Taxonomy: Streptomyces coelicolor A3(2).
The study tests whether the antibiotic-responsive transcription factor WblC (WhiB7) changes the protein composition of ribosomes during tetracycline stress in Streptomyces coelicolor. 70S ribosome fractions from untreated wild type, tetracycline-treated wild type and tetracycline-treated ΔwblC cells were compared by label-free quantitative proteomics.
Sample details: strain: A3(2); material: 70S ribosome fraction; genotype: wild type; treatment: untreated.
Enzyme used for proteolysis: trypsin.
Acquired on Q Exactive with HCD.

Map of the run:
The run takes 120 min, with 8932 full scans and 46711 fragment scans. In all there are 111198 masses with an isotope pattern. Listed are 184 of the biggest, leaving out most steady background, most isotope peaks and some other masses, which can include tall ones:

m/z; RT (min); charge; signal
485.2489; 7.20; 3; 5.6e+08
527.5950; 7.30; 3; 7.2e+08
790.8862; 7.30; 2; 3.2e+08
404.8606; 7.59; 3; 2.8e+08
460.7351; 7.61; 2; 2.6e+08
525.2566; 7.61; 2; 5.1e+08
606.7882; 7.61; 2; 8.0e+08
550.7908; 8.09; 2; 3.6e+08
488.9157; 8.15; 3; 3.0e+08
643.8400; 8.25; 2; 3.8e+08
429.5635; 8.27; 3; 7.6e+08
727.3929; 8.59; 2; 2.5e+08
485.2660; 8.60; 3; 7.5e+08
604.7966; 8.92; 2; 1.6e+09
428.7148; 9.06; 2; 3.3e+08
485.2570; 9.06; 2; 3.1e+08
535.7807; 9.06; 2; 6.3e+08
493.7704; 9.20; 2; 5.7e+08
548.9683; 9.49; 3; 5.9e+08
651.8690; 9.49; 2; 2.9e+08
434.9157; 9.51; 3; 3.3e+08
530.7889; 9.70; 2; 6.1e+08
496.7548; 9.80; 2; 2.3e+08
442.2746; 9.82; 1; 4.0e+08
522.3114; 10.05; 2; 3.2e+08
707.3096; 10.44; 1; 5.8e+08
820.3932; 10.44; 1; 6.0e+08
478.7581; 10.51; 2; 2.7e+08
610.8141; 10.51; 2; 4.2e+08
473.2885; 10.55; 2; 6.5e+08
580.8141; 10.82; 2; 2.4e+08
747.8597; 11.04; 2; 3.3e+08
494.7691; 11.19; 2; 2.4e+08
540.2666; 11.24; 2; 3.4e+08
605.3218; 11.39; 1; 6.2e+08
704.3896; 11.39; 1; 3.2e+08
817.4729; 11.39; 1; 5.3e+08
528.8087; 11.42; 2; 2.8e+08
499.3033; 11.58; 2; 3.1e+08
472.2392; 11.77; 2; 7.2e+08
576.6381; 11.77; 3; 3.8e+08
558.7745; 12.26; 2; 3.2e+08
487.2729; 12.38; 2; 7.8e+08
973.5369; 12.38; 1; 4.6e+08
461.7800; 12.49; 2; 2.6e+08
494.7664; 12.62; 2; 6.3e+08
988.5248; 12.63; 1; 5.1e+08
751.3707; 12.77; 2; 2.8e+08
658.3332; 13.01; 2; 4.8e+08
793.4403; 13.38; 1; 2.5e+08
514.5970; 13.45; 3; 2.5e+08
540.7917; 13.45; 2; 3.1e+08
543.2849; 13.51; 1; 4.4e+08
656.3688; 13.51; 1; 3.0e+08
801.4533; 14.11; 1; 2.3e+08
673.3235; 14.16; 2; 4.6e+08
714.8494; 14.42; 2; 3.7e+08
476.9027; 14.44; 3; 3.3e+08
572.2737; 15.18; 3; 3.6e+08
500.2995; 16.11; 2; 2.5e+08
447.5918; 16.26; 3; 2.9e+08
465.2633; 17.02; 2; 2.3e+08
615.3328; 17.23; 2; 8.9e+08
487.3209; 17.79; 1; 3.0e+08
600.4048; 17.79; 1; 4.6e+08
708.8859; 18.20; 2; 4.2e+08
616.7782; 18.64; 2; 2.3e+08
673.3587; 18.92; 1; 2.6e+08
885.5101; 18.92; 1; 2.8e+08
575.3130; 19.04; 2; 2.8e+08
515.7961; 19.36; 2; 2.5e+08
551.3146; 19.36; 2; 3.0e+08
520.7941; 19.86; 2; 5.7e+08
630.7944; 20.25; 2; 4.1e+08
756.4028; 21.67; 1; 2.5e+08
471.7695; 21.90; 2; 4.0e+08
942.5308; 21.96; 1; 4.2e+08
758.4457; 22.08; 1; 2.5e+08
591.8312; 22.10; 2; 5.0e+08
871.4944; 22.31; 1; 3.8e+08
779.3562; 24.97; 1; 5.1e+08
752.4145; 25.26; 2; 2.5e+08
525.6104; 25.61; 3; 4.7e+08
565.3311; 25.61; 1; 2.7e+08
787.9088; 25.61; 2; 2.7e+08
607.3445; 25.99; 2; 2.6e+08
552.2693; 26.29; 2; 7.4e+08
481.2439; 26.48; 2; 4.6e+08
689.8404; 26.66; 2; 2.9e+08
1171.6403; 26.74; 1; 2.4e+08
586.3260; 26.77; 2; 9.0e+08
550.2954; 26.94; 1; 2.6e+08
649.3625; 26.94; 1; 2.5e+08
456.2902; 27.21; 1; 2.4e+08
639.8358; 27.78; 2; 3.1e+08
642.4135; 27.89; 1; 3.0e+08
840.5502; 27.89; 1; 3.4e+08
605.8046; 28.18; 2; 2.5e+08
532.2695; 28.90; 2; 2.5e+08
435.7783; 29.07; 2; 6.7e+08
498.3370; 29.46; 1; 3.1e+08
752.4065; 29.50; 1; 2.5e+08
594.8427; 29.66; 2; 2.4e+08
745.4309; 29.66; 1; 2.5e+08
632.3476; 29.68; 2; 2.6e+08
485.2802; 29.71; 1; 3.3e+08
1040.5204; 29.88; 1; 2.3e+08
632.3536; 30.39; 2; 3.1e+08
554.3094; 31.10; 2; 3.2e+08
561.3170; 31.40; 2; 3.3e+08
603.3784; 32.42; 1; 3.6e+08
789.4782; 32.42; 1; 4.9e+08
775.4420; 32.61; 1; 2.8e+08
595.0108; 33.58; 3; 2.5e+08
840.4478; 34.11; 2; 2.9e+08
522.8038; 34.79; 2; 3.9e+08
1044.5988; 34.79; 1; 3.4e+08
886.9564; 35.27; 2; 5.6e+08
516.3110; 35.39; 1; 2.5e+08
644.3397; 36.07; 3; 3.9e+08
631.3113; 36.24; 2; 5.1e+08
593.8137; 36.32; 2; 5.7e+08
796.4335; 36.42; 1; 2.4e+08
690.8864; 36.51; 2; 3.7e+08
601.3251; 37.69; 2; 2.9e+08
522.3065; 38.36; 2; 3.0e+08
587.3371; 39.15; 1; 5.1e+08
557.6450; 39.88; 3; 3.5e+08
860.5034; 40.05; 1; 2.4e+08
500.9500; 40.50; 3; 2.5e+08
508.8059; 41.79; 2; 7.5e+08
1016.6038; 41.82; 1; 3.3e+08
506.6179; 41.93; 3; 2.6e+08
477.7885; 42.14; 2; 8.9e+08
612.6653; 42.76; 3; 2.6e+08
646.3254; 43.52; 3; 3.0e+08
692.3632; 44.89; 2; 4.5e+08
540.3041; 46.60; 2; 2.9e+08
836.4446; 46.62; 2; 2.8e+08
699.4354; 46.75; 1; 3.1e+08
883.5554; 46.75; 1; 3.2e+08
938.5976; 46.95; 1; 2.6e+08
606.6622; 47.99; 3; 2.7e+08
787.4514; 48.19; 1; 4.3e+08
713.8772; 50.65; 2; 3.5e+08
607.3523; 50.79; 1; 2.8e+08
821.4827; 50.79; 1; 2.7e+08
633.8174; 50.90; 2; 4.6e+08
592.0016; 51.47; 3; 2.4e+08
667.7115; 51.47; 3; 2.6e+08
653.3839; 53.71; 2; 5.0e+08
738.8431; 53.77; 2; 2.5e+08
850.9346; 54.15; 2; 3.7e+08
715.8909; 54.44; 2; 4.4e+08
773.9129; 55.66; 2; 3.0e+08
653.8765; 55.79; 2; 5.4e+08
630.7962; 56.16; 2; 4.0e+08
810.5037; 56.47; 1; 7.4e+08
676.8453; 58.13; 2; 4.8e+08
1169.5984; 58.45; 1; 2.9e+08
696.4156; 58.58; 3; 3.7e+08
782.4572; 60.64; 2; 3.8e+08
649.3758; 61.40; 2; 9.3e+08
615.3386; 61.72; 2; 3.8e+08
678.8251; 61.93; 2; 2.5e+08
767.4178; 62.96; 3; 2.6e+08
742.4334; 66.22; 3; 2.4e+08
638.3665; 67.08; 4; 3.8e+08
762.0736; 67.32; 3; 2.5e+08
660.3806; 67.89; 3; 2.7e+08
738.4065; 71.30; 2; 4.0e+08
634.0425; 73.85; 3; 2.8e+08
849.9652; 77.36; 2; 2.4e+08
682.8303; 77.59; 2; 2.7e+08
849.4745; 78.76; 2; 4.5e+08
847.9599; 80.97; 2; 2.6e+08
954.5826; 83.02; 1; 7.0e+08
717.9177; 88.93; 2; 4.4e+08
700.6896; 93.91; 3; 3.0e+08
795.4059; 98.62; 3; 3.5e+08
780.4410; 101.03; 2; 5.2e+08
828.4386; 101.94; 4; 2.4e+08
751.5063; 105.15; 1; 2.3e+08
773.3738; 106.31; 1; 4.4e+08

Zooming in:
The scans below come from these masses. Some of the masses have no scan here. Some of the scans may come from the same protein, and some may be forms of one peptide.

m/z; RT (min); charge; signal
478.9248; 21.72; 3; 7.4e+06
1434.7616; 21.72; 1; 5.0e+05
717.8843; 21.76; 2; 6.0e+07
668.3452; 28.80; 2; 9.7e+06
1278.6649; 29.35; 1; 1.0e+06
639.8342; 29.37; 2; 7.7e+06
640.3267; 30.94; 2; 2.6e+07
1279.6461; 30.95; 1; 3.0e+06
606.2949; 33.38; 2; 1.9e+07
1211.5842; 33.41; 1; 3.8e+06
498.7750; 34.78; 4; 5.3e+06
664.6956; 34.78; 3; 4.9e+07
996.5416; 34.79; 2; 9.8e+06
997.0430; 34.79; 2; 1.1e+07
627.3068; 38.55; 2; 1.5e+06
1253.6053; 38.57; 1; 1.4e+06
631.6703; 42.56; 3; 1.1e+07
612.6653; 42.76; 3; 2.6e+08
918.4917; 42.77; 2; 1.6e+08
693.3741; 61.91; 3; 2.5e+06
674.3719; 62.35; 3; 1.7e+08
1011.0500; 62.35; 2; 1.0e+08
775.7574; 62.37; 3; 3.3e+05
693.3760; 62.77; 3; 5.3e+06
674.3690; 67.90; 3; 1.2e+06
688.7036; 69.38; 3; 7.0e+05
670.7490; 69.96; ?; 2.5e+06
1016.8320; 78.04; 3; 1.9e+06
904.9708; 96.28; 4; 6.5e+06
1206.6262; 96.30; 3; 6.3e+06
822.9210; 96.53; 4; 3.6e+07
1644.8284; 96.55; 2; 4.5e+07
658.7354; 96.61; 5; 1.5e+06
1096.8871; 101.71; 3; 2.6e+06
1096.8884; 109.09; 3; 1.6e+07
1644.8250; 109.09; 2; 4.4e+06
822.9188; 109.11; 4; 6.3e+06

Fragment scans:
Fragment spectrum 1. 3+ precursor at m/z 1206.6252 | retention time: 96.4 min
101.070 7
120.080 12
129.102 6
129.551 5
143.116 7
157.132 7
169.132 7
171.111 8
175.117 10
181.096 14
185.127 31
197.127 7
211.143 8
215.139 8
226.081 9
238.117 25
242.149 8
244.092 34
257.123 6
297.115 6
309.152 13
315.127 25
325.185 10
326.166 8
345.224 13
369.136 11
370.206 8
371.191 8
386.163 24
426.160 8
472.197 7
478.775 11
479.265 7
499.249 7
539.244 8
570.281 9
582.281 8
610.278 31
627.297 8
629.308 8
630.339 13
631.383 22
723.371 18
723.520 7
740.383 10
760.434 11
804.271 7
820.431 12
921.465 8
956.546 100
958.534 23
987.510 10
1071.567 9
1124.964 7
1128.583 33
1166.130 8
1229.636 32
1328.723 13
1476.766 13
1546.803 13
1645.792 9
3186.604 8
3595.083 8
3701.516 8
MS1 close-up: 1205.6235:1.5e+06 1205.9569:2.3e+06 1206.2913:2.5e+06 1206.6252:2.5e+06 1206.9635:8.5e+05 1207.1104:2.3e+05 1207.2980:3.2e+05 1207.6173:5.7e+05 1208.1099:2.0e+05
Interpreted peaks: 175.117 y1+, 345.224 y3+, 631.383 y6+, 760.434 y7+, 956.546 y9+, 478.775 y9++, 1071.567 y10+, 1128.583 y11+, 1229.636 y12+, 1328.723 y13+, 1546.803 y15+, 185.127 b2+, 370.206 b4+, 499.249 b5+, 570.281 b6+, 627.297 b7+, 740.383 b8+, 610.278 b7-NH3+, 723.371 b8-NH3+, 157.132 a2+, 143.116 int GI-CO, 169.132 int PV-CO, 171.111 int GI, 197.127 int PV, 215.139 int IT, 226.081 int NE-H2O, 242.149 int QL, 244.092 int NE, 257.123 int AAN, 297.115 int ANE-H2O, 315.127 int ANE, 326.166 int PVE, 371.191 int EAGI, 386.163 int AANE, 472.197 int LDDQ, 101.070 imm. Q, 120.080 imm. F
Sequence: IAANEAGITLDDQLFAGPTAVAFVTGDPVESAKGLR at M+3 (90%)

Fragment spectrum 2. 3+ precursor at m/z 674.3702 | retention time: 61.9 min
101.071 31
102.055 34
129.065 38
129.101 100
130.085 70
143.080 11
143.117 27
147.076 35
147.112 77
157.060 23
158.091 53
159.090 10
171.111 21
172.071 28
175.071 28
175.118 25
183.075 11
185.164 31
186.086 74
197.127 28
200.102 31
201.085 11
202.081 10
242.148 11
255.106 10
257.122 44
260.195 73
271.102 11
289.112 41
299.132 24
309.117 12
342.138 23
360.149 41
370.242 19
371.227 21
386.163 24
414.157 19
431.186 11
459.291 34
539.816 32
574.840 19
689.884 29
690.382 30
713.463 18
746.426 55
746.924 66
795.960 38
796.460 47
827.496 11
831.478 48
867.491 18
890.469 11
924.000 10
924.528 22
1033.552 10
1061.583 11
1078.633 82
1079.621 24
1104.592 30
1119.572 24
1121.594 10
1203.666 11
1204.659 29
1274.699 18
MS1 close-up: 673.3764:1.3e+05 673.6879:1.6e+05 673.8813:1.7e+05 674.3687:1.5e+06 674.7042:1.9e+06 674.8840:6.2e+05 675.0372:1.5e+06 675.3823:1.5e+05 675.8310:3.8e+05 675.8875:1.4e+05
Interpreted peaks: 147.112 y1+, 260.195 y2+, 459.291 y4+, 574.840 y10++, 689.884 y12++, 746.426 y13++, 795.960 y14++, 831.478 y15++, 175.071 b2+, 289.112 b3+, 360.149 b4+, 431.186 b5+, 129.101 y1-H2O+, 130.085 y1-NH3+, 370.242 y3-H2O+, 371.227 y3-NH3+, 157.060 b2-H2O+, 271.102 b3-H2O+, 342.138 b4-H2O+, 414.157 b5-NH3+, 147.076 a2+, 242.148 int AAV, 257.122 int NAA, 101.071 imm. Q, 102.055 imm. E, 690.382 y12++ isotope, 746.924 y13++ isotope, 796.460 y14++ isotope
Sequence: SSNAAVLTEYRGLTVAQLK (99%)

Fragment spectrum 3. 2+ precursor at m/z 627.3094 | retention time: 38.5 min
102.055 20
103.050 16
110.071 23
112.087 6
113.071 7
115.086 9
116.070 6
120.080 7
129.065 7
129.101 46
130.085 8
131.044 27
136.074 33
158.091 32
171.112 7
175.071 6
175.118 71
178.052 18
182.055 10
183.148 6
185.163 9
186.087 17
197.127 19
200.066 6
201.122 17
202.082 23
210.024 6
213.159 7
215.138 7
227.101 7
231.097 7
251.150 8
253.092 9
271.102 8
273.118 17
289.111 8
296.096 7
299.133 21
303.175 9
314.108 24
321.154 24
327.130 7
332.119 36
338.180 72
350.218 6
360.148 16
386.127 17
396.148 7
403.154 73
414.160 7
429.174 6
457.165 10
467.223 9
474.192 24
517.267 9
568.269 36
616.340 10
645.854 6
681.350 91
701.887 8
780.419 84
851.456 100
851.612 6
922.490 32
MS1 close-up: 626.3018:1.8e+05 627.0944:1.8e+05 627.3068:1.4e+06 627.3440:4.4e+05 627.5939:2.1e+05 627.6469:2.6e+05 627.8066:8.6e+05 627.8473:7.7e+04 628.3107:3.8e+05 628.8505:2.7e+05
Interpreted peaks: 175.118 y1+, 338.180 y2+, 467.223 y3+, 568.269 y4+, 681.350 y5+, 780.419 y6+, 851.456 y7+, 922.490 y8+, 131.044 b1+, 332.119 b3+, 403.154 b4+, 474.192 b5+, 158.091 y1-NH3+, 321.154 y2-NH3+, 200.066 b2-H2O+, 314.108 b3-H2O+, 386.127 b4-NH3+, 457.165 b5-NH3+, 103.050 a1+, 171.112 int AV, 185.163 int VL-CO, 186.087 int NA, 197.127 int LT-H2O, 202.082 int SN, 213.159 int VL, 215.138 int LT, 231.097 int TE, 273.118 int SNA, 102.055 imm. E, 112.087 imm. R-NH3, 136.074 imm. Y
Sequence: (carb)-SSNAAVLTEYR (90%)

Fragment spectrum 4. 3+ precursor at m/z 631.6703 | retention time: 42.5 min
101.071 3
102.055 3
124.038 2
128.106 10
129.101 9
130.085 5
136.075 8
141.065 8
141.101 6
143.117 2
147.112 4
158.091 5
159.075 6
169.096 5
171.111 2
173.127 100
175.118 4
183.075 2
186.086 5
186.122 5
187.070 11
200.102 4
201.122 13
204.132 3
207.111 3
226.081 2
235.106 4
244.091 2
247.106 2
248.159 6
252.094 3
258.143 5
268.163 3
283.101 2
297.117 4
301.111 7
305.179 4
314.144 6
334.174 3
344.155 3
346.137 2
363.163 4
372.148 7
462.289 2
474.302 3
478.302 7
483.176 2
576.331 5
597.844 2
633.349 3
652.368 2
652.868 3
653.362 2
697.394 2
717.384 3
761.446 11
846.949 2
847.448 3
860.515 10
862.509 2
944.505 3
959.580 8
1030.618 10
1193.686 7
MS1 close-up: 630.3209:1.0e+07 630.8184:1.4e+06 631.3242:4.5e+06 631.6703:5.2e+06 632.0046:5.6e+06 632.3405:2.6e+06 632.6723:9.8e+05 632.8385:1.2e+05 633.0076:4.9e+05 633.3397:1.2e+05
Interpreted peaks: 147.112 y1+, 248.159 y2+, 462.289 y4+, 576.331 y5+, 761.446 y6+, 860.515 y7+, 959.580 y8+, 1030.618 y9+, 1193.686 y10+, 846.949 y15++, 201.122 b2+, 258.143 b3+, 129.101 y1-H2O+, 130.085 y1-NH3+, 652.368 y11-H2O++, 173.127 a2+, 143.117 int LG-CO, 158.091 int NA-CO, 159.075 int GE-CO, 171.111 int LG, 186.086 int NA, 187.070 int GE, 200.102 int AQ, 207.111 int YA-CO, 226.081 int EN-H2O, 235.106 int YA, 244.091 int EN, 283.101 int GEN-H2O, 301.111 int GEN, 314.144 int NAQ, 334.174 int YAV, 363.163 int AQY, 372.148 int GENA, 101.071 imm. Q, 102.055 imm. E, 136.075 imm. Y, 652.868 y11-H2O++ isotope, 847.448 y15++ isotope
Sequence: SLGENAQYAVVK(cam)NTLTK (75%); or other (25%)

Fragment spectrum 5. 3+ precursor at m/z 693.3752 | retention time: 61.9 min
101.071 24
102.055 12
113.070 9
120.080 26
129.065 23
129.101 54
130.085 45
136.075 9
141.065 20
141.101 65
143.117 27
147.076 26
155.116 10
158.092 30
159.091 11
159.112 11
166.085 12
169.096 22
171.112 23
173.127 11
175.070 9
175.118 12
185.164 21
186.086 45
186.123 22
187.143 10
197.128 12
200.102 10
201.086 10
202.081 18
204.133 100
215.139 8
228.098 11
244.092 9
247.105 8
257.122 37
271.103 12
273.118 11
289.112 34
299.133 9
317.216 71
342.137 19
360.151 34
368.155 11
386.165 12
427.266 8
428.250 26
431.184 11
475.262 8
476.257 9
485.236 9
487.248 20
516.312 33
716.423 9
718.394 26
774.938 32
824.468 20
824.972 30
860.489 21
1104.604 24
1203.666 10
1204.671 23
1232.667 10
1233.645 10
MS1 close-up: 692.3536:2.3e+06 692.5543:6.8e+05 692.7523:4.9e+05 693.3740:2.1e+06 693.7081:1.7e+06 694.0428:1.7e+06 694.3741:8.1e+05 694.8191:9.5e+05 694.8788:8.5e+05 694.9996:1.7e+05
Interpreted peaks: none made
Sequence: no peptide assigned

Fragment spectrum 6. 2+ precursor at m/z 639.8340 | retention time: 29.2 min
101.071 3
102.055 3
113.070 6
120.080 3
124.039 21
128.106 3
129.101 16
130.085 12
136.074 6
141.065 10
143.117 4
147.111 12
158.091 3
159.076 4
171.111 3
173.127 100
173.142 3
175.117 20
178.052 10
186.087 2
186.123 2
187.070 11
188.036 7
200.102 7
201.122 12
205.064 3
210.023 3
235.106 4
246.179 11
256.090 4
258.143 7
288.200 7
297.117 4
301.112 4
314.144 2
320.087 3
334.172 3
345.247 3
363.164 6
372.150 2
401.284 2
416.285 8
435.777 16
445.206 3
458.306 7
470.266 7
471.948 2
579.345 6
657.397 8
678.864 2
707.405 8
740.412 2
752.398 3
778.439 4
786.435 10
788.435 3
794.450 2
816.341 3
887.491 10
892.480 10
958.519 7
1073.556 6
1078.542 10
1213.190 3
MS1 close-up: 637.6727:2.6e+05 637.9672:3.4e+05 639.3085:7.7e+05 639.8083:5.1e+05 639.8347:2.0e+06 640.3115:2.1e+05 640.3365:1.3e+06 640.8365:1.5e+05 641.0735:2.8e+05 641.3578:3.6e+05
Interpreted peaks: 147.111 y1+, 246.179 y2+, 345.247 y3+, 416.285 y4+, 579.345 y5+, 707.405 y6+, 778.439 y7+, 892.480 y8+, 1078.542 y10+, 201.122 b2+, 258.143 b3+, 129.101 y1-H2O+, 130.085 y1-NH3+, 173.127 a2+, 143.117 int LG-CO, 158.091 int NA-CO, 159.076 int GE-CO, 171.111 int LG, 186.087 int NA, 187.070 int GE, 200.102 int AQ, 235.106 int YA, 301.112 int GEN, 314.144 int NAQ, 334.172 int YAV, 363.164 int AQY, 372.150 int GENA, 101.071 imm. Q, 102.055 imm. E, 136.074 imm. Y
Sequence: SLGENAQYAVVK (99%)
Another precursor seems to contribute: GM(ox)DATEAQAVLR (2+, m/z 639.31): 175.117 y1+, 205.064 b2+, 288.200 y2+, 320.087 b3+, 458.306 y4+, 657.397 y6+, 786.435 y7+, 887.491 y8+, 958.519 y9+, 1073.556 y10+

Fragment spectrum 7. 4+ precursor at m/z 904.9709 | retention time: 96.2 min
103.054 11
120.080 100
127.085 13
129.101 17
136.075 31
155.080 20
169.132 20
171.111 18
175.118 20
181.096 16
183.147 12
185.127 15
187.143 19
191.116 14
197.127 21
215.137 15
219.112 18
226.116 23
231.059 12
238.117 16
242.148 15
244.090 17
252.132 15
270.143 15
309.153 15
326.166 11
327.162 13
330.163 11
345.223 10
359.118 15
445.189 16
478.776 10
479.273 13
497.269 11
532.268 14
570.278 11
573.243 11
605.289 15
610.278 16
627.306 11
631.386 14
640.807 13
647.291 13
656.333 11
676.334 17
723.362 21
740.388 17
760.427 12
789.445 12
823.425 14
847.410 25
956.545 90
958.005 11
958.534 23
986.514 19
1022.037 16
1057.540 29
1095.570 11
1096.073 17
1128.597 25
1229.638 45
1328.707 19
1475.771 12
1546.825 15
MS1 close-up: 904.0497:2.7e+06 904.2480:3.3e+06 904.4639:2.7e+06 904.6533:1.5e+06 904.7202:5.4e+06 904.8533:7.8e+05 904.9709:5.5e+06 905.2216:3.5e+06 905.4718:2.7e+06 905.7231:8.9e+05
Interpreted peaks: 175.118 y1+, 345.223 y3+, 631.386 y6+, 760.427 y7+, 956.545 y9+, 478.776 y9++, 1128.597 y11+, 1229.638 y12+, 1328.707 y13+, 1475.771 y14+, 1546.825 y15+, 958.005 y19++, 986.514 y20++, 1022.037 y21++, 1095.570 y22++, 185.127 b2+, 570.278 b6+, 627.306 b7+, 740.388 b8+, 656.333 y13-NH3++, 610.278 b7-NH3+, 723.362 b8-NH3+, 823.425 b9-H2O+, 127.085 int GP-CO, 155.080 int GP, 169.132 int PV-CO, 171.111 int GI, 187.143 int IT-CO, 191.116 int FA-CO, 197.127 int PV, 215.137 int IT, 219.112 int FA, 226.116 int AGP, 231.059 int DD, 242.148 int QL, 244.090 int NE, 252.132 int PTA-H2O, 270.143 int PTA, 326.166 int PVE, 327.162 int AGPT, 330.163 int TLD, 359.118 int DDQ, 445.189 int TLDD, 120.080 imm. F, 1096.073 y22++ isotope
Sequence: IAANEAGITLDDQLFAGPTAVAFVTGDPVESAKGLR at M+2 (98%)

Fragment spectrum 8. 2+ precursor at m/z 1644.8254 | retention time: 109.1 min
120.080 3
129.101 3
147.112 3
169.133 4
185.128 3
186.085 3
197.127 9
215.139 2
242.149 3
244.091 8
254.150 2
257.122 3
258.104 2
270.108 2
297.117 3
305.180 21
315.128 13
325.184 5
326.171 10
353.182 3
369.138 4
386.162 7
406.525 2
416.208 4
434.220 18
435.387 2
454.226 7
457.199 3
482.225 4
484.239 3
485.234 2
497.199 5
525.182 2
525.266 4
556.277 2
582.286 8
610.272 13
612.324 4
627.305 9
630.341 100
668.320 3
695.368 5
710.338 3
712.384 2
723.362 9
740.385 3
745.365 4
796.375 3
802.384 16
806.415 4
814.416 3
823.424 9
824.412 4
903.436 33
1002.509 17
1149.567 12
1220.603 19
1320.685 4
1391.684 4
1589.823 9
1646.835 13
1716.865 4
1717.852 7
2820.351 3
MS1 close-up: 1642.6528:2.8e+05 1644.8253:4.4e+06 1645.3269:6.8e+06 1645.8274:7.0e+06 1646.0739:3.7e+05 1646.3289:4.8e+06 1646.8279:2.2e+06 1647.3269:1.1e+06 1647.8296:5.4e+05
Interpreted peaks: 147.112 y1+, 305.180 y3+, 434.220 y4+, 630.341 y6+, 745.365 y7+, 802.384 y8+, 903.436 y9+, 1002.509 y10+, 1149.567 y11+, 1220.603 y12+, 823.424 y17++, 1716.865 y18+, 185.128 b2+, 627.305 b7+, 740.385 b8+, 129.101 y1-H2O+, 416.208 y4-H2O+, 612.324 y6-H2O+, 814.416 y17-H2O++, 353.182 b4-NH3+, 482.225 b5-NH3+, 610.272 b7-NH3+, 723.362 b8-NH3+, 824.412 b9-NH3+, 169.133 int PV-CO, 186.085 int AN, 197.127 int PV, 215.139 int IT, 242.149 int QL, 244.091 int NE, 257.122 int AAN, 258.104 int EAG, 270.108 int GDP, 297.117 int ANE-H2O, 315.128 int ANE, 326.171 int PVE, 386.162 int AANE, 484.239 int PVESA, 120.080 imm. F
Sequence: IAANEAGITLDDQLFAGPTAVAFVTGDPVESAK (90%)

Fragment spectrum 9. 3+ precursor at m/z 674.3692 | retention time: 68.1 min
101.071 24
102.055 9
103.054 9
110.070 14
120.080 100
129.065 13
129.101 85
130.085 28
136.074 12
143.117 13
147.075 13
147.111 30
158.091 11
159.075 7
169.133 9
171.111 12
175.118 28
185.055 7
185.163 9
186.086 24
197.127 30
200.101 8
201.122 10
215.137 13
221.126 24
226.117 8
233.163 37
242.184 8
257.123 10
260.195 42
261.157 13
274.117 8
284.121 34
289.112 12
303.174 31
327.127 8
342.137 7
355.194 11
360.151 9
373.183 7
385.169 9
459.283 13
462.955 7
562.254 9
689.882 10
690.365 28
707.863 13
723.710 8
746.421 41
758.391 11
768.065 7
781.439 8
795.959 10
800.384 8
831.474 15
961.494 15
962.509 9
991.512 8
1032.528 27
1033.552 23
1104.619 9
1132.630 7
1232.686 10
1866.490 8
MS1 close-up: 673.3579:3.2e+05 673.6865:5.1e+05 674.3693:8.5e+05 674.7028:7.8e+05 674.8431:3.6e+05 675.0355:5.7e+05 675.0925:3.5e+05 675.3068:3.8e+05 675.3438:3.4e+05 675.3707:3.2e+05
Same precursor as scan 2, but 6 min later. The peaks in common include that scan's b4+, y1+, y2+, y4+, y12++, y13++, y14++ and y15++.
Interpreted peaks: 147.111 y1+, 260.195 y2+, 459.283 y4+, 689.882 y12++, 746.421 y13++, 795.959 y14++, 831.474 y15++, 289.112 b3+, 360.151 b4+, 129.101 y1-H2O+, 130.085 y1-NH3+, 242.184 y2-H2O+, 342.137 b4-H2O+, 147.075 a2+, 257.123 int NAA, 101.071 imm. Q, 102.055 imm. E, 136.074 imm. Y
Sequence: SSNAAVLTEYRGLTVAQLK (90%)

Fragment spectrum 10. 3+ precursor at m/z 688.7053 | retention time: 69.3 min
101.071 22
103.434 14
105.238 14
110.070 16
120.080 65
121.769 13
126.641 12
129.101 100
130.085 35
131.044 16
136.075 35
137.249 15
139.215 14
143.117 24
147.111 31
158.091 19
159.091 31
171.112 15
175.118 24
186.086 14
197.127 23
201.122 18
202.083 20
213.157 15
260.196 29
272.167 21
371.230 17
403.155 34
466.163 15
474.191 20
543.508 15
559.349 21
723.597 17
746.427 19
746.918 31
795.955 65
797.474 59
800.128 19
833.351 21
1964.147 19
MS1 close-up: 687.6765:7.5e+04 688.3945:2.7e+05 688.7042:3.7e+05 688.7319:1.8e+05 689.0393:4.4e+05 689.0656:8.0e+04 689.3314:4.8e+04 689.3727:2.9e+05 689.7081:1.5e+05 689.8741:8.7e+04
Interpreted peaks: 147.111 y1+, 260.196 y2+, 746.427 y13++, 795.955 y14++, 131.044 b1+, 403.155 b4+, 474.191 b5+, 129.101 y1-H2O+, 130.085 y1-NH3+, 371.230 y3-NH3+, 101.071 imm. Q, 136.075 imm. Y
Sequence: (carb)-SSNAAVLTEYRGLTVAQLK (40%); or other (60%)

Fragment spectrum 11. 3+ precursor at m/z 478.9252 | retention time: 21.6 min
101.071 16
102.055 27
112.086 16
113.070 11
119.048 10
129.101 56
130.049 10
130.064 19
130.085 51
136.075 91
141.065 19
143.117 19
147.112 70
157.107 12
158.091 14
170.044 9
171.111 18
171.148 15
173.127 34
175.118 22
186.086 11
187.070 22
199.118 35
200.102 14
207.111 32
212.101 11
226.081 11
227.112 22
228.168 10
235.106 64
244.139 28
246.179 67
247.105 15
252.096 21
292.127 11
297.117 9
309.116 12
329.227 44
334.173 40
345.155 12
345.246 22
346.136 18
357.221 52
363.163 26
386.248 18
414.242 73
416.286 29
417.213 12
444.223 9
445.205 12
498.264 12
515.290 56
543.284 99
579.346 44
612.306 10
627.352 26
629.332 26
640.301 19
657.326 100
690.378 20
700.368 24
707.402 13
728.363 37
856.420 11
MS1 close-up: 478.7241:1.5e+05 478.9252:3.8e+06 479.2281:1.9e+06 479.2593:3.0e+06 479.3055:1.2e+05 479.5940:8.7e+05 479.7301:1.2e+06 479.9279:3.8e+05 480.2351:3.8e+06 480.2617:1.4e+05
Against scan 6, the neutral mass is about 156.10 Da heavier. Recurring here: scan 6's y1+, y2+, y3+, y4+, y5+ and y6+. Shifted by that mass: scan 6's b2+ to 357.221 (b3+ here), b3+ to 414.242 (b4+ here).
Interpreted peaks: 147.112 y1+, 246.179 y2+, 345.246 y3+, 173.127 y3++, 416.286 y4+, 579.346 y5+, 707.402 y6+, 244.139 b2+, 357.221 b3+, 414.242 b4+, 543.284 b5+, 657.326 b6+, 728.363 b7+, 856.420 b8+, 129.101 y1-H2O+, 130.085 y1-NH3+, 228.168 y2-H2O+, 690.378 y6-NH3+, 227.112 b2-NH3+, 640.301 b6-NH3+, 329.227 a3+, 386.248 a4+, 515.290 a5+, 629.332 a6+, 700.368 a7+, 143.117 int LG-CO, 158.091 int NA-CO, 171.111 int LG, 186.086 int NA, 187.070 int GE, 200.102 int AQ, 207.111 int YA-CO, 235.106 int YA, 292.127 int QY, 334.173 int YAV, 363.163 int AQY, 101.071 imm. Q, 102.055 imm. E, 112.086 imm. R-NH3, 136.075 imm. Y
Sequence: RSLGENAQYAVVK (99%)

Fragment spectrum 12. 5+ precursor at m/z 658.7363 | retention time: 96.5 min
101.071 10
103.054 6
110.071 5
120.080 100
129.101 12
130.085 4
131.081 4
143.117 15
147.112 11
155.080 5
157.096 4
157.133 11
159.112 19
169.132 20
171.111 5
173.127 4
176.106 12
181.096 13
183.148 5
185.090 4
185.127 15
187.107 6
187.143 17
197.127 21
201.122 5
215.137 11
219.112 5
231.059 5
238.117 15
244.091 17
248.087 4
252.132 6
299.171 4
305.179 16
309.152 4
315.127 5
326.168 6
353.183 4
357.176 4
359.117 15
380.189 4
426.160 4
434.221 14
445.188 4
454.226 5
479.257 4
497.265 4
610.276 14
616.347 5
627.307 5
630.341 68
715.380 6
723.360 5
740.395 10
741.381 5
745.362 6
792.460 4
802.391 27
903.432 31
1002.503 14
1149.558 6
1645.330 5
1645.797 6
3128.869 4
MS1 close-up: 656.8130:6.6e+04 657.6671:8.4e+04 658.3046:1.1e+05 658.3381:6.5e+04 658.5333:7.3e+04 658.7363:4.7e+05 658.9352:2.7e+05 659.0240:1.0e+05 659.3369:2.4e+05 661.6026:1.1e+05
Interpreted peaks: 147.112 y1+, 305.179 y3+, 434.221 y4+, 630.341 y6+, 745.362 y7+, 802.391 y8+, 903.432 y9+, 1002.503 y10+, 1149.558 y11+, 185.127 b2+, 627.307 b7+, 740.395 b8+, 129.101 y1-H2O+, 130.085 y1-NH3+, 201.122 y2-NH3+, 353.183 b4-NH3+, 610.276 b7-NH3+, 723.360 b8-NH3+, 157.133 a2+, 143.117 int GI-CO, 155.080 int GP, 169.132 int PV-CO, 171.111 int GI, 187.143 int IT-CO, 197.127 int PV, 215.137 int IT, 219.112 int FA, 231.059 int DD, 244.091 int NE, 315.127 int ANE, 326.168 int PVE, 357.176 int DQL, 359.117 int DDQ, 445.188 int TLDD, 101.071 imm. Q, 120.080 imm. F
Sequence: IAANEAGITLDDQLFAGPTAVAFVTGDPVESAK at M+1 (90%)

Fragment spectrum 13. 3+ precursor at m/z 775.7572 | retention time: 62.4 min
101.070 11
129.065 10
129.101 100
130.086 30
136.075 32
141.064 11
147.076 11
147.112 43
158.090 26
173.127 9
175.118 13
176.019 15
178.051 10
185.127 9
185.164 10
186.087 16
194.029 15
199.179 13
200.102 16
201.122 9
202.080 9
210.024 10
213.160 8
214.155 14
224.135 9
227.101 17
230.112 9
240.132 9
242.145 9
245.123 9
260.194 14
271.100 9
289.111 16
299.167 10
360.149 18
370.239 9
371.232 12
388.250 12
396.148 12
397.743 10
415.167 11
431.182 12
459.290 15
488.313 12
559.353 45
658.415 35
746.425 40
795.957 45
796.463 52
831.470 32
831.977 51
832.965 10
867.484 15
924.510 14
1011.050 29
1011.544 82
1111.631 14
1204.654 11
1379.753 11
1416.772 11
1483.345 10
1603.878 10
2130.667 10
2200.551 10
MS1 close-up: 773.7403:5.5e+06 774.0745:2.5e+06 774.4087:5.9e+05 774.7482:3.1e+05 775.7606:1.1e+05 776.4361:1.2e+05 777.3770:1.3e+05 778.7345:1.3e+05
Interpreted peaks: 147.112 y1+, 260.194 y2+, 388.250 y3+, 459.290 y4+, 746.425 y13++, 795.957 y14++, 831.470 y15++, 1011.050 y19++, 129.101 y1-H2O+, 130.086 y1-NH3+, 370.239 y3-H2O+, 371.232 y3-NH3+, 271.100 int SSN-H2O, 289.111 int SSN, 299.167 int VAQ, 360.149 int SSNA, 101.070 imm. Q, 136.075 imm. Y, 796.463 y14++ isotope, 831.977 y15++ isotope, 1011.544 y19++ isotope
Sequence: FRSSNAAVLTEYRGLTVAQLK at M+1 (70%); or FRSSN(deam)AAVLTEYRGLTVAQLK (20%)

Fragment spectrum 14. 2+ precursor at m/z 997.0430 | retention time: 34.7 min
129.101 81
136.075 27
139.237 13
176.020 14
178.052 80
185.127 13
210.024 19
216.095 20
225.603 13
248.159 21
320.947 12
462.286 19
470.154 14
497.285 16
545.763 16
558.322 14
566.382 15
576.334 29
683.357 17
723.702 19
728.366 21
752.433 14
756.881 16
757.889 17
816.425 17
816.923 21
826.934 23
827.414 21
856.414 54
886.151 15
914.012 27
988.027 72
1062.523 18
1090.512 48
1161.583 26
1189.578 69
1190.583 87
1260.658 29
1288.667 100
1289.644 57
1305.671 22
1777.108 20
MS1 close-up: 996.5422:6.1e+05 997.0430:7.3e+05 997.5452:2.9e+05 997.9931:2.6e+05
Interpreted peaks: 248.159 y2+, 462.286 y4+, 576.334 y5+, 728.366 b7+, 856.414 b8+, 1090.512 b10+, 545.763 b10++, 1189.578 b11+, 1288.667 b12+, 816.425 b15++, 129.101 y1-H2O+, 558.322 y5-H2O+, 756.881 b14-H2O++, 1062.523 a10+, 1260.658 a12+, 988.027 precursor-NH3++, 216.095 int NT, 136.075 imm. Y, 816.923 b15++ isotope, 1190.583 b11+ isotope
Sequence: RSLGENAQYAVVKNTLTK at M+1 (99%)

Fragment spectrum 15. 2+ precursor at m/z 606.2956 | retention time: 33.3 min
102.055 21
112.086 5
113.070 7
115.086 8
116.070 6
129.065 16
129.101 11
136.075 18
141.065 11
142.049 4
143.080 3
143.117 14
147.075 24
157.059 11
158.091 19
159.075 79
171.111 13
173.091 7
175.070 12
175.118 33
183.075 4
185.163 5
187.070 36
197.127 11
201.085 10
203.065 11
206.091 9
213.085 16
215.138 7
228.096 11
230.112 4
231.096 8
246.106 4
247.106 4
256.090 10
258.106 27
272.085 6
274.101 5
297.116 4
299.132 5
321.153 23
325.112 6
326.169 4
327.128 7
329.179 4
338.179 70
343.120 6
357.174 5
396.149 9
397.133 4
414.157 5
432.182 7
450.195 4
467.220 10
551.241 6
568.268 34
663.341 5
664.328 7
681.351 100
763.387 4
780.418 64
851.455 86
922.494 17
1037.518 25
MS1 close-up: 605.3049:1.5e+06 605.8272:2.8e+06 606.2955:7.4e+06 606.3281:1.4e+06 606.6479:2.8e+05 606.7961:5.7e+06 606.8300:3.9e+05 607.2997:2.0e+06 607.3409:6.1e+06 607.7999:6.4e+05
Relative to scan 3, this peptide measures about 42.03 Da lighter. The peaks in common include that scan's y1+, y2+, y3+, y4+, y5+, y6+, y7+ and y8+.
Interpreted peaks: 175.118 y1+, 338.179 y2+, 467.220 y3+, 568.268 y4+, 681.351 y5+, 780.418 y6+, 851.455 y7+, 922.494 y8+, 1037.518 y9+, 175.070 b2+, 158.091 y1-NH3+, 321.153 y2-NH3+, 450.195 y3-NH3+, 551.241 y4-NH3+, 663.341 y5-H2O+, 664.328 y5-NH3+, 763.387 y6-NH3+, 157.059 b2-H2O+, 272.085 b3-H2O+, 343.120 b4-H2O+, 414.157 b5-H2O+, 147.075 a2+, 115.086 int AA-CO, 143.080 int AA, 143.117 int AV-CO, 159.075 int N(deam)A-CO, 171.111 int AV, 187.070 int N(deam)A, 197.127 int LT-H2O, 203.065 int SN(deam), 213.085 int TE-H2O, 215.138 int LT, 231.096 int TE, 256.090 int SN(deam)A-H2O, 258.106 int N(deam)AA, 274.101 int SN(deam)A, 357.174 int N(deam)AAV, 102.055 imm. E, 112.086 imm. R-NH3, 136.075 imm. Y
Sequence: SSN(deam)AAVLTEYR (99%)

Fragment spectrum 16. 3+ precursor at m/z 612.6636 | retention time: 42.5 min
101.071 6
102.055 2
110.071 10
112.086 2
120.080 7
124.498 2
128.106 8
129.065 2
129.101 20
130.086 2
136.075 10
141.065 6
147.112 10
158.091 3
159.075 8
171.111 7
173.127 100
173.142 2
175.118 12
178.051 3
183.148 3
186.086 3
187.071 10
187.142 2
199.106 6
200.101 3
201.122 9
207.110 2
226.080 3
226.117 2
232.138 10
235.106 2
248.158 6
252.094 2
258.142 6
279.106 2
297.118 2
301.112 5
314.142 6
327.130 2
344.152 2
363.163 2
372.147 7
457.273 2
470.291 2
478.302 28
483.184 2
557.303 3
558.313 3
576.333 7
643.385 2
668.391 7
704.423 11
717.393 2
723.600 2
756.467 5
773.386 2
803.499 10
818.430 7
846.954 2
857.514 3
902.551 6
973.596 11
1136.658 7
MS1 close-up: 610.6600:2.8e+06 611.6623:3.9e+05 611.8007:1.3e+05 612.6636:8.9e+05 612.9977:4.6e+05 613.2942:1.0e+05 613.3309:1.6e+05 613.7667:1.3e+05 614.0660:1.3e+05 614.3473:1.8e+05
Relative to scan 6, the neutral mass is about 557.32 Da heavier. Recurring here: that scan's b2+, b3+ and y1+. Moved by the same mass: that scan's y2+ to 803.499 (y7+ here), y3+ to 902.551 (y8+ here), y4+ to 973.596 (y9+ here), y5+ to 1136.658 (y10+ here).
Interpreted peaks: 147.112 y1+, 248.158 y2+, 576.333 y5+, 704.423 y6+, 803.499 y7+, 902.551 y8+, 973.596 y9+, 1136.658 y10+, 818.430 y15++, 201.122 b2+, 258.142 b3+, 129.101 y1-H2O+, 130.086 y1-NH3+, 558.313 y5-H2O+, 478.302 y9-H2O++, 173.127 a2+, 158.091 int NA-CO, 159.075 int GE-CO, 171.111 int LG, 186.086 int NA, 187.071 int GE, 200.101 int AQ, 207.110 int YA-CO, 235.106 int YA, 301.112 int GEN, 314.142 int NAQ, 363.163 int AQY, 372.147 int GENA, 457.273 int KNTL, 101.071 imm. Q, 102.055 imm. E, 136.075 imm. Y
Sequence: SLGENAQYAVVKNTLTK (99%)

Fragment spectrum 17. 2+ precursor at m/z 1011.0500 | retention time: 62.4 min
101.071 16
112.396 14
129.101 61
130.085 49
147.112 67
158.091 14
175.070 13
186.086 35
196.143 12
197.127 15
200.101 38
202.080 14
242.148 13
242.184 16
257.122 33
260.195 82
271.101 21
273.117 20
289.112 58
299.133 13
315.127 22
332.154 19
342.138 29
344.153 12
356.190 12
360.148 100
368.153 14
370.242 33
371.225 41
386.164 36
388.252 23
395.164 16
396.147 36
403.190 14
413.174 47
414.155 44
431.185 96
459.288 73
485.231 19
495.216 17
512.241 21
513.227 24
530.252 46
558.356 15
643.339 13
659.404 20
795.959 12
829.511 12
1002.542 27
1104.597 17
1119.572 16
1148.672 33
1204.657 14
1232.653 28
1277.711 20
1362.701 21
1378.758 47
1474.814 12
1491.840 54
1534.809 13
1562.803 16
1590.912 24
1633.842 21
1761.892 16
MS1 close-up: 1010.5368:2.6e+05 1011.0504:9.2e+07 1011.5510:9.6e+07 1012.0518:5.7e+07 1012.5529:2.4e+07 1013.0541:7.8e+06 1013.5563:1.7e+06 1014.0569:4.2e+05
Same neutral mass as scan 9, in a different charge state, but 6 min earlier. Recurring here: scan 9's b3+, b4+, y1+, y2+, y4+ and y14++.
Interpreted peaks: 147.112 y1+, 260.195 y2+, 388.252 y3+, 459.288 y4+, 558.356 y5+, 659.404 y6+, 829.511 y8+, 1148.672 y10+, 1277.711 y11+, 1378.758 y12+, 1491.840 y13+, 1590.912 y14+, 795.959 y14++, 175.070 b2+, 289.112 b3+, 360.148 b4+, 431.185 b5+, 530.252 b6+, 643.339 b7+, 1362.701 b13+, 1562.803 b15+, 1633.842 b16+, 1761.892 b17+, 129.101 y1-H2O+, 130.085 y1-NH3+, 242.184 y2-H2O+, 370.242 y3-H2O+, 371.225 y3-NH3+, 1474.814 y13-NH3+, 271.101 b3-H2O+, 342.138 b4-H2O+, 413.174 b5-H2O+, 414.155 b5-NH3+, 512.241 b6-H2O+, 513.227 b6-NH3+, 332.154 a4+, 403.190 a5+, 1534.809 a15+, 1002.542 precursor-NH3++, 158.091 int NA-CO, 186.086 int NA, 200.101 int AQ, 202.080 int SN, 242.148 int QL, 257.122 int NAA, 273.117 int SNA, 344.153 int SNAA, 356.190 int NAAV, 101.071 imm. Q
Sequence: SSNAAVLTEYRGLTVAQLK (99%)

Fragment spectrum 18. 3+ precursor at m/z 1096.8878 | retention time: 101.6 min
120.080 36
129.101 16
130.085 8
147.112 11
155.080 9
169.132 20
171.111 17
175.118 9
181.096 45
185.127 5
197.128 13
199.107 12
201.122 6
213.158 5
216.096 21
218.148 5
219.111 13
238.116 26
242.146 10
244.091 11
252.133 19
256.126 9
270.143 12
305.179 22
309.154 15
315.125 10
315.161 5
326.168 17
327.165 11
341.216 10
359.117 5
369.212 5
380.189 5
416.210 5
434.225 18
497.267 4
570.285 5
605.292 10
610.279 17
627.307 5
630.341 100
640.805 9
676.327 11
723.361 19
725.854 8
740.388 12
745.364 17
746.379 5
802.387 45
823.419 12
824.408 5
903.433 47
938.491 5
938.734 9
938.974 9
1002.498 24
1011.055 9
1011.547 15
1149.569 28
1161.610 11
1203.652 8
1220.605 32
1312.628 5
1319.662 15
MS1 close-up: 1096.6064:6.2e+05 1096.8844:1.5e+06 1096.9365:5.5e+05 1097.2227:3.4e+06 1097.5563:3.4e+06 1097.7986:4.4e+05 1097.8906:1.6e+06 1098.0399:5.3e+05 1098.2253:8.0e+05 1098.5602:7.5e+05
The same neutral mass as scan 8, in a different charge state, but 7 min earlier. Shared peaks include scan 8's y6+, y7+, y8+, y9+, y10+, y11+, y12+ and y17++.
Interpreted peaks: 147.112 y1+, 218.148 y2+, 305.179 y3+, 434.225 y4+, 630.341 y6+, 745.364 y7+, 802.387 y8+, 903.433 y9+, 1002.498 y10+, 1149.569 y11+, 1220.605 y12+, 1319.662 y13+, 746.379 y15++, 823.419 y17++, 185.127 b2+, 570.285 b6+, 627.307 b7+, 740.388 b8+, 1312.628 b13+, 129.101 y1-H2O+, 130.085 y1-NH3+, 201.122 y2-NH3+, 416.210 y4-H2O+, 610.279 b7-NH3+, 723.361 b8-NH3+, 824.408 b9-NH3+, 155.080 int GP, 169.132 int PV-CO, 171.111 int GI, 181.096 int PT-H2O, 197.128 int PV, 199.107 int PT, 216.096 int NE-CO, 219.111 int FA, 238.116 int GPT-H2O, 242.146 int QL, 244.091 int NE, 252.133 int PTA-H2O, 256.126 int GPT, 270.143 int PTA, 315.125 int ANE, 326.168 int PVE, 327.165 int AGPT, 359.117 int DDQ, 369.212 int PTAV, 120.080 imm. F
Sequence: IAANEAGITLDDQLFAGPTAVAFVTGDPVESAK (99%)

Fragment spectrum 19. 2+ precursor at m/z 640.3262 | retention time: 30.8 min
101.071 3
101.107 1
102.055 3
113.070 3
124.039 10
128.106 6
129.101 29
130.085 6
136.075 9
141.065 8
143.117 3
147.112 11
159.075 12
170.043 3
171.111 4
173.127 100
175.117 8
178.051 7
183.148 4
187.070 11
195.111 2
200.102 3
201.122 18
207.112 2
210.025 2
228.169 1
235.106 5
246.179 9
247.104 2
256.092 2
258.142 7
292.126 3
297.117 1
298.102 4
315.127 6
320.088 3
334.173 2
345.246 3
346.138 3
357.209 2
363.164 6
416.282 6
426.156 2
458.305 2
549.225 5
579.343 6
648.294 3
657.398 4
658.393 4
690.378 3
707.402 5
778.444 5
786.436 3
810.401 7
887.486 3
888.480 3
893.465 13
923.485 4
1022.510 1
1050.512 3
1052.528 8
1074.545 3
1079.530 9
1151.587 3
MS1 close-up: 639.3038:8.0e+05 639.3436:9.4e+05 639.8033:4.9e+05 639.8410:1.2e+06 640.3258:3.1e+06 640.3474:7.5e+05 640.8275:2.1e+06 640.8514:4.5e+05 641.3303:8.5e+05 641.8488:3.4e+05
Against scan 6, the neutral mass is about 0.98 Da heavier. Recurring here: scan 6's b3+, y1+, y2+, y3+, y4+, y5+, y6+ and y7+. Shifted by that mass: that scan's y8+ to 893.465, y10+ to 1079.530.
Interpreted peaks: 147.112 y1+, 246.179 y2+, 345.246 y3+, 416.282 y4+, 579.343 y5+, 707.402 y6+, 778.444 y7+, 893.465 y8+, 1022.510 y9+, 1079.530 y10+, 201.122 b2+, 258.142 b3+, 129.101 y1-H2O+, 130.085 y1-NH3+, 228.169 y2-H2O+, 690.378 y6-NH3+, 173.127 a2+, 143.117 int LG-CO, 159.075 int GE-CO, 171.111 int LG, 187.070 int GE, 200.102 int AQ, 207.112 int YA-CO, 235.106 int YA, 292.126 int QY, 315.127 int N(deam)AQ, 334.173 int YAV, 363.164 int AQY, 101.071 imm. Q, 101.107 imm. K, 102.055 imm. E, 136.075 imm. Y
Sequence: SLGEN(deam)AQYAVVK (99%)

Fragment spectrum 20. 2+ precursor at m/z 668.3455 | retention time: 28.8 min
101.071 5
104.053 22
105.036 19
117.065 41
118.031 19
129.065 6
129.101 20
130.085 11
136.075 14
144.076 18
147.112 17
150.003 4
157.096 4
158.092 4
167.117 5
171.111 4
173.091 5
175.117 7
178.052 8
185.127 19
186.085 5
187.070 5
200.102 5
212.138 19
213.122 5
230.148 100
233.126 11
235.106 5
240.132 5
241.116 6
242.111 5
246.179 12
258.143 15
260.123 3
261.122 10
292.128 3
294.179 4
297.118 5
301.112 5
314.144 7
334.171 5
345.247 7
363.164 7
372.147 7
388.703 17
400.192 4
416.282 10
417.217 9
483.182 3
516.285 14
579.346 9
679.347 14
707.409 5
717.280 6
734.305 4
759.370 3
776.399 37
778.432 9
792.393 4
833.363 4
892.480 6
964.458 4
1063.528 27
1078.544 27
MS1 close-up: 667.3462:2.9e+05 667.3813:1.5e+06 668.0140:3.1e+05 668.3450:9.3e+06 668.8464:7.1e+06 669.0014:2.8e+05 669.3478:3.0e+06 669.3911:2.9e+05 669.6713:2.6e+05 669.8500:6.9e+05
Relative to scan 6, this peptide measures about 57.02 Da heavier. The peaks in common include scan 6's y2+, y3+, y4+, y5+, y6+, y7+, y8+ and y10+. Moved by the same mass: that scan's b2+ to 258.143.
Interpreted peaks: 147.112 y1+, 246.179 y2+, 345.247 y3+, 416.282 y4+, 579.346 y5+, 707.409 y6+, 778.432 y7+, 892.480 y8+, 1078.544 y10+, 258.143 b2+, 129.101 y1-H2O+, 130.085 y1-NH3+, 240.132 b2-H2O+, 117.065 a1+, 230.148 a2+, 301.112 int GEN, 314.144 int NAQ, 334.171 int YAV, 363.164 int AQY, 372.147 int GENA, 101.071 imm. Q, 136.075 imm. Y
Sequence: (cam)-SLGENAQYAVVK (60%); or other (40%)

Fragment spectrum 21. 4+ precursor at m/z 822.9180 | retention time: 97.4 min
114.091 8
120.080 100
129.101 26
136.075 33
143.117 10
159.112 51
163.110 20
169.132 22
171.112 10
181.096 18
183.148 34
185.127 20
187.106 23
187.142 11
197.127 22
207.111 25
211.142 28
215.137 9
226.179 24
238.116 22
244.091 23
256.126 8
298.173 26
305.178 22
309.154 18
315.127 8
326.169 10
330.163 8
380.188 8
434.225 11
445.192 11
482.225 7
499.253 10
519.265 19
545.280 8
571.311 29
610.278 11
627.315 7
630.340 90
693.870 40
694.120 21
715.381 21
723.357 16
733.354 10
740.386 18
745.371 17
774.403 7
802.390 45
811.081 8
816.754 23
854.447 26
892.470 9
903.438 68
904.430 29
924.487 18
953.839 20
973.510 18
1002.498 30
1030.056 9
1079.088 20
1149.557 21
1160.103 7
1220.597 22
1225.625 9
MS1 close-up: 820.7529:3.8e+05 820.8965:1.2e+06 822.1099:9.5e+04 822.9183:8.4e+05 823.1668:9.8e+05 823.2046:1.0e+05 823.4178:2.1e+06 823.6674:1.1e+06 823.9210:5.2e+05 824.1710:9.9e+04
The same neutral mass as scan 18, at another charge, but 4 min earlier. The peaks in common include that scan's y4+, y6+, y7+, y8+, y9+, y10+, y11+ and y12+.
Interpreted peaks: 305.178 y3+, 434.225 y4+, 630.340 y6+, 745.371 y7+, 802.390 y8+, 903.438 y9+, 1002.498 y10+, 1149.557 y11+, 1220.597 y12+, 185.127 b2+, 499.253 b5+, 627.315 b7+, 740.386 b8+, 129.101 y1-H2O+, 482.225 b5-NH3+, 610.278 b7-NH3+, 723.357 b8-NH3+, 238.116 int GPT-H2O, 256.126 int GPT, 315.127 int ANE, 326.169 int PVE, 330.163 int TLD, 445.192 int TLDD, 120.080 imm. F
Sequence: IAANEAGITLDDQLFAGPTAVAFVTGDPVESAK (90%)

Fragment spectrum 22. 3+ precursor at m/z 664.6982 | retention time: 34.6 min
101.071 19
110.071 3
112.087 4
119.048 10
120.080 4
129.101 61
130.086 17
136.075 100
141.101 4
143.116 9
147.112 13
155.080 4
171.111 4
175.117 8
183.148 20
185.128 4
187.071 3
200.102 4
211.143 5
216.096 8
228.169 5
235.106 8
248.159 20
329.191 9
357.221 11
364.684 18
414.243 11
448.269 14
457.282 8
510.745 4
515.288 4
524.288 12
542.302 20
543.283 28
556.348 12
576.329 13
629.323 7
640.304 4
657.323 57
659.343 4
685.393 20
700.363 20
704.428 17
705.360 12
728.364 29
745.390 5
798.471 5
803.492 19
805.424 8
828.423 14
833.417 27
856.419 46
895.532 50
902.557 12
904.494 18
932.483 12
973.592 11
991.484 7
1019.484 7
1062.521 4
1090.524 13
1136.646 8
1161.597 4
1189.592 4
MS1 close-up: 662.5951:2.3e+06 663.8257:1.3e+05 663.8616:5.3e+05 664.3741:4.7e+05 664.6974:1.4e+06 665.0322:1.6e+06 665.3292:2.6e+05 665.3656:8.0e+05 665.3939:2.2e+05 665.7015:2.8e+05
Relative to scan 16, this peptide measures about 156.10 Da heavier. Recurring here: scan 16's y1+, y2+, y5+, y6+, y7+, y8+, y9+ and y10+. Shifted by that mass: that scan's b2+ to 357.221 (b3+ here), b3+ to 414.243 (b4+ here).
Interpreted peaks: 147.112 y1+, 248.159 y2+, 576.329 y5+, 704.428 y6+, 803.492 y7+, 902.557 y8+, 973.592 y9+, 1136.646 y10+, 357.221 b3+, 414.243 b4+, 543.283 b5+, 657.323 b6+, 728.364 b7+, 364.684 b7++, 856.419 b8+, 1019.484 b9+, 1090.524 b10+, 1189.592 b11+, 129.101 y1-H2O+, 130.086 y1-NH3+, 640.304 b6-NH3+, 700.363 b13-NH3++, 515.288 a5+, 828.423 a8+, 991.484 a9+, 1062.521 a10+, 1161.597 a11+, 143.116 int LG-CO, 171.111 int LG, 187.071 int GE, 200.102 int AQ, 216.096 int NT, 228.169 int VK, 235.106 int YA, 101.071 imm. Q, 112.087 imm. R-NH3, 136.075 imm. Y
Sequence: RSLGENAQYAVVKNTLTK (99%)

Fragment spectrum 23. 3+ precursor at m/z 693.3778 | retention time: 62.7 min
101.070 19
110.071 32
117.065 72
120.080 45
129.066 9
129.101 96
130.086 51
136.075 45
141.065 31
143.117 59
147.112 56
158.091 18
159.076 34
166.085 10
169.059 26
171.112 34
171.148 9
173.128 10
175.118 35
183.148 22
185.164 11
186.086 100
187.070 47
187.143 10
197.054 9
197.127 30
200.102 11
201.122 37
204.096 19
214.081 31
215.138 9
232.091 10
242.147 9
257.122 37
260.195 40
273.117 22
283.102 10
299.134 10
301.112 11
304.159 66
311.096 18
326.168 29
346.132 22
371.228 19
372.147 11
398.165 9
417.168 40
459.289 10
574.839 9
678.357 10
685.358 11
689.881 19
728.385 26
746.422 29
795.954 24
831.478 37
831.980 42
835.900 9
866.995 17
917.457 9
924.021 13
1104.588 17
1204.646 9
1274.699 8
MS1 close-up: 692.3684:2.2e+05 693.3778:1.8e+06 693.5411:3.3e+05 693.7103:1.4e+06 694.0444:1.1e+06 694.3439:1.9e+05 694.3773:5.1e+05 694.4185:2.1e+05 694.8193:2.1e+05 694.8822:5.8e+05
Against scan 2, this peptide measures about 57.02 Da heavier. Shared peaks include scan 2's y1+, y2+, y4+, y10++, y12++, y13++, y14++ and y15++. Moved by the same mass: scan 2's b2+ to 232.091, b3+ to 346.132, b4+ to 417.168.
Interpreted peaks: 147.112 y1+, 260.195 y2+, 459.289 y4+, 574.839 y10++, 689.881 y12++, 746.422 y13++, 795.954 y14++, 831.478 y15++, 866.995 y16++, 924.021 y17++, 232.091 b2+, 346.132 b3+, 417.168 b4+, 129.101 y1-H2O+, 130.086 y1-NH3+, 371.228 y3-NH3+, 214.081 b2-H2O+, 117.065 a1+, 204.096 a2+, 242.147 int AAV, 257.122 int NAA, 273.117 int SNA, 101.070 imm. Q, 136.075 imm. Y, 831.980 y15++ isotope
Sequence: (cam)-SSNAAVLTEYRGLTVAQLK (75%); or other (25%)

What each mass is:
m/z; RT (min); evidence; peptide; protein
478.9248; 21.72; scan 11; RSLGENAQYAVVK; rplJ
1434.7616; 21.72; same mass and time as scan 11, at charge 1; RSLGENAQYAVVK; rplJ
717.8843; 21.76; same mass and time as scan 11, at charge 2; RSLGENAQYAVVK; rplJ
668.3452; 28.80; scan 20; (cam)-SLGENAQYAVVK (uncertain); rplJ, if the peptide is right
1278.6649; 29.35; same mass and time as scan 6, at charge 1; SLGENAQYAVVK; rplJ
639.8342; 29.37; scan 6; SLGENAQYAVVK; rplJ
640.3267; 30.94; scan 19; SLGEN(deam)AQYAVVK; rplJ
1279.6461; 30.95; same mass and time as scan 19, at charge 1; SLGEN(deam)AQYAVVK; rplJ
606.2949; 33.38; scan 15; SSN(deam)AAVLTEYR; rplJ
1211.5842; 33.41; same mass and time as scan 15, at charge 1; SSN(deam)AAVLTEYR; rplJ
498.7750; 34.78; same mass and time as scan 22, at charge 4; RSLGENAQYAVVKNTLTK; rplJ
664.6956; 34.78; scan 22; RSLGENAQYAVVKNTLTK; rplJ
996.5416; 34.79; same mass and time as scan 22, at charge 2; RSLGENAQYAVVKNTLTK; rplJ
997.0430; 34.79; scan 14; RSLGENAQYAVVKNTLTK at M+1; rplJ
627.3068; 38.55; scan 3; (carb)-SSNAAVLTEYR; rplJ
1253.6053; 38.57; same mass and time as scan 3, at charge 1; (carb)-SSNAAVLTEYR; rplJ
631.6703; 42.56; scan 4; SLGENAQYAVVK(cam)NTLTK (uncertain); rplJ, if the peptide is right
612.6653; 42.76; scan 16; SLGENAQYAVVKNTLTK; rplJ
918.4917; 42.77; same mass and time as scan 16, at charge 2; SLGENAQYAVVKNTLTK; rplJ
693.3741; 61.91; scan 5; no label; -
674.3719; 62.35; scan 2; SSNAAVLTEYRGLTVAQLK; rplJ
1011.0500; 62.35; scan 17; SSNAAVLTEYRGLTVAQLK; rplJ
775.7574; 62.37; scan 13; FRSSNAAVLTEYRGLTVAQLK at M+1 (uncertain); rplJ
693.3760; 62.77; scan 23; (cam)-SSNAAVLTEYRGLTVAQLK (uncertain); rplJ, if the peptide is right
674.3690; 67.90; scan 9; SSNAAVLTEYRGLTVAQLK; rplJ
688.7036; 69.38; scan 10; (carb)-SSNAAVLTEYRGLTVAQLK (only a guess); rplJ, if the peptide is right
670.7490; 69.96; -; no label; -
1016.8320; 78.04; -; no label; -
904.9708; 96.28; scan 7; IAANEAGITLDDQLFAGPTAVAFVTGDPVESAKGLR at M+2; rplJ
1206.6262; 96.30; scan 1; IAANEAGITLDDQLFAGPTAVAFVTGDPVESAKGLR at M+3; rplJ
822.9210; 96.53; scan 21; IAANEAGITLDDQLFAGPTAVAFVTGDPVESAK; rplJ
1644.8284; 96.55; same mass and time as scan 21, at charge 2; IAANEAGITLDDQLFAGPTAVAFVTGDPVESAK; rplJ
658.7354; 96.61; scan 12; IAANEAGITLDDQLFAGPTAVAFVTGDPVESAK at M+1; rplJ
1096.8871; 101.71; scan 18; IAANEAGITLDDQLFAGPTAVAFVTGDPVESAK; rplJ
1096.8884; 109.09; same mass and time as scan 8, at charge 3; IAANEAGITLDDQLFAGPTAVAFVTGDPVESAK; rplJ
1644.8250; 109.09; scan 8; IAANEAGITLDDQLFAGPTAVAFVTGDPVESAK; rplJ
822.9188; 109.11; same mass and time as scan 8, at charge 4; IAANEAGITLDDQLFAGPTAVAFVTGDPVESAK; rplJ

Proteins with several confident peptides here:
- Scans 1, 2, 3, 6, 7, 8, 9, 11, 12, 13, 14, 15, 16, 17, 18, 19, 21 and 22: 9 peptides of Large ribosomal subunit protein uL10 (rplJ, P41103). These scans cover residues 17-37 and 41-94 of its 176 residues. Scans 4, 10, 20 and 23 may belong here too.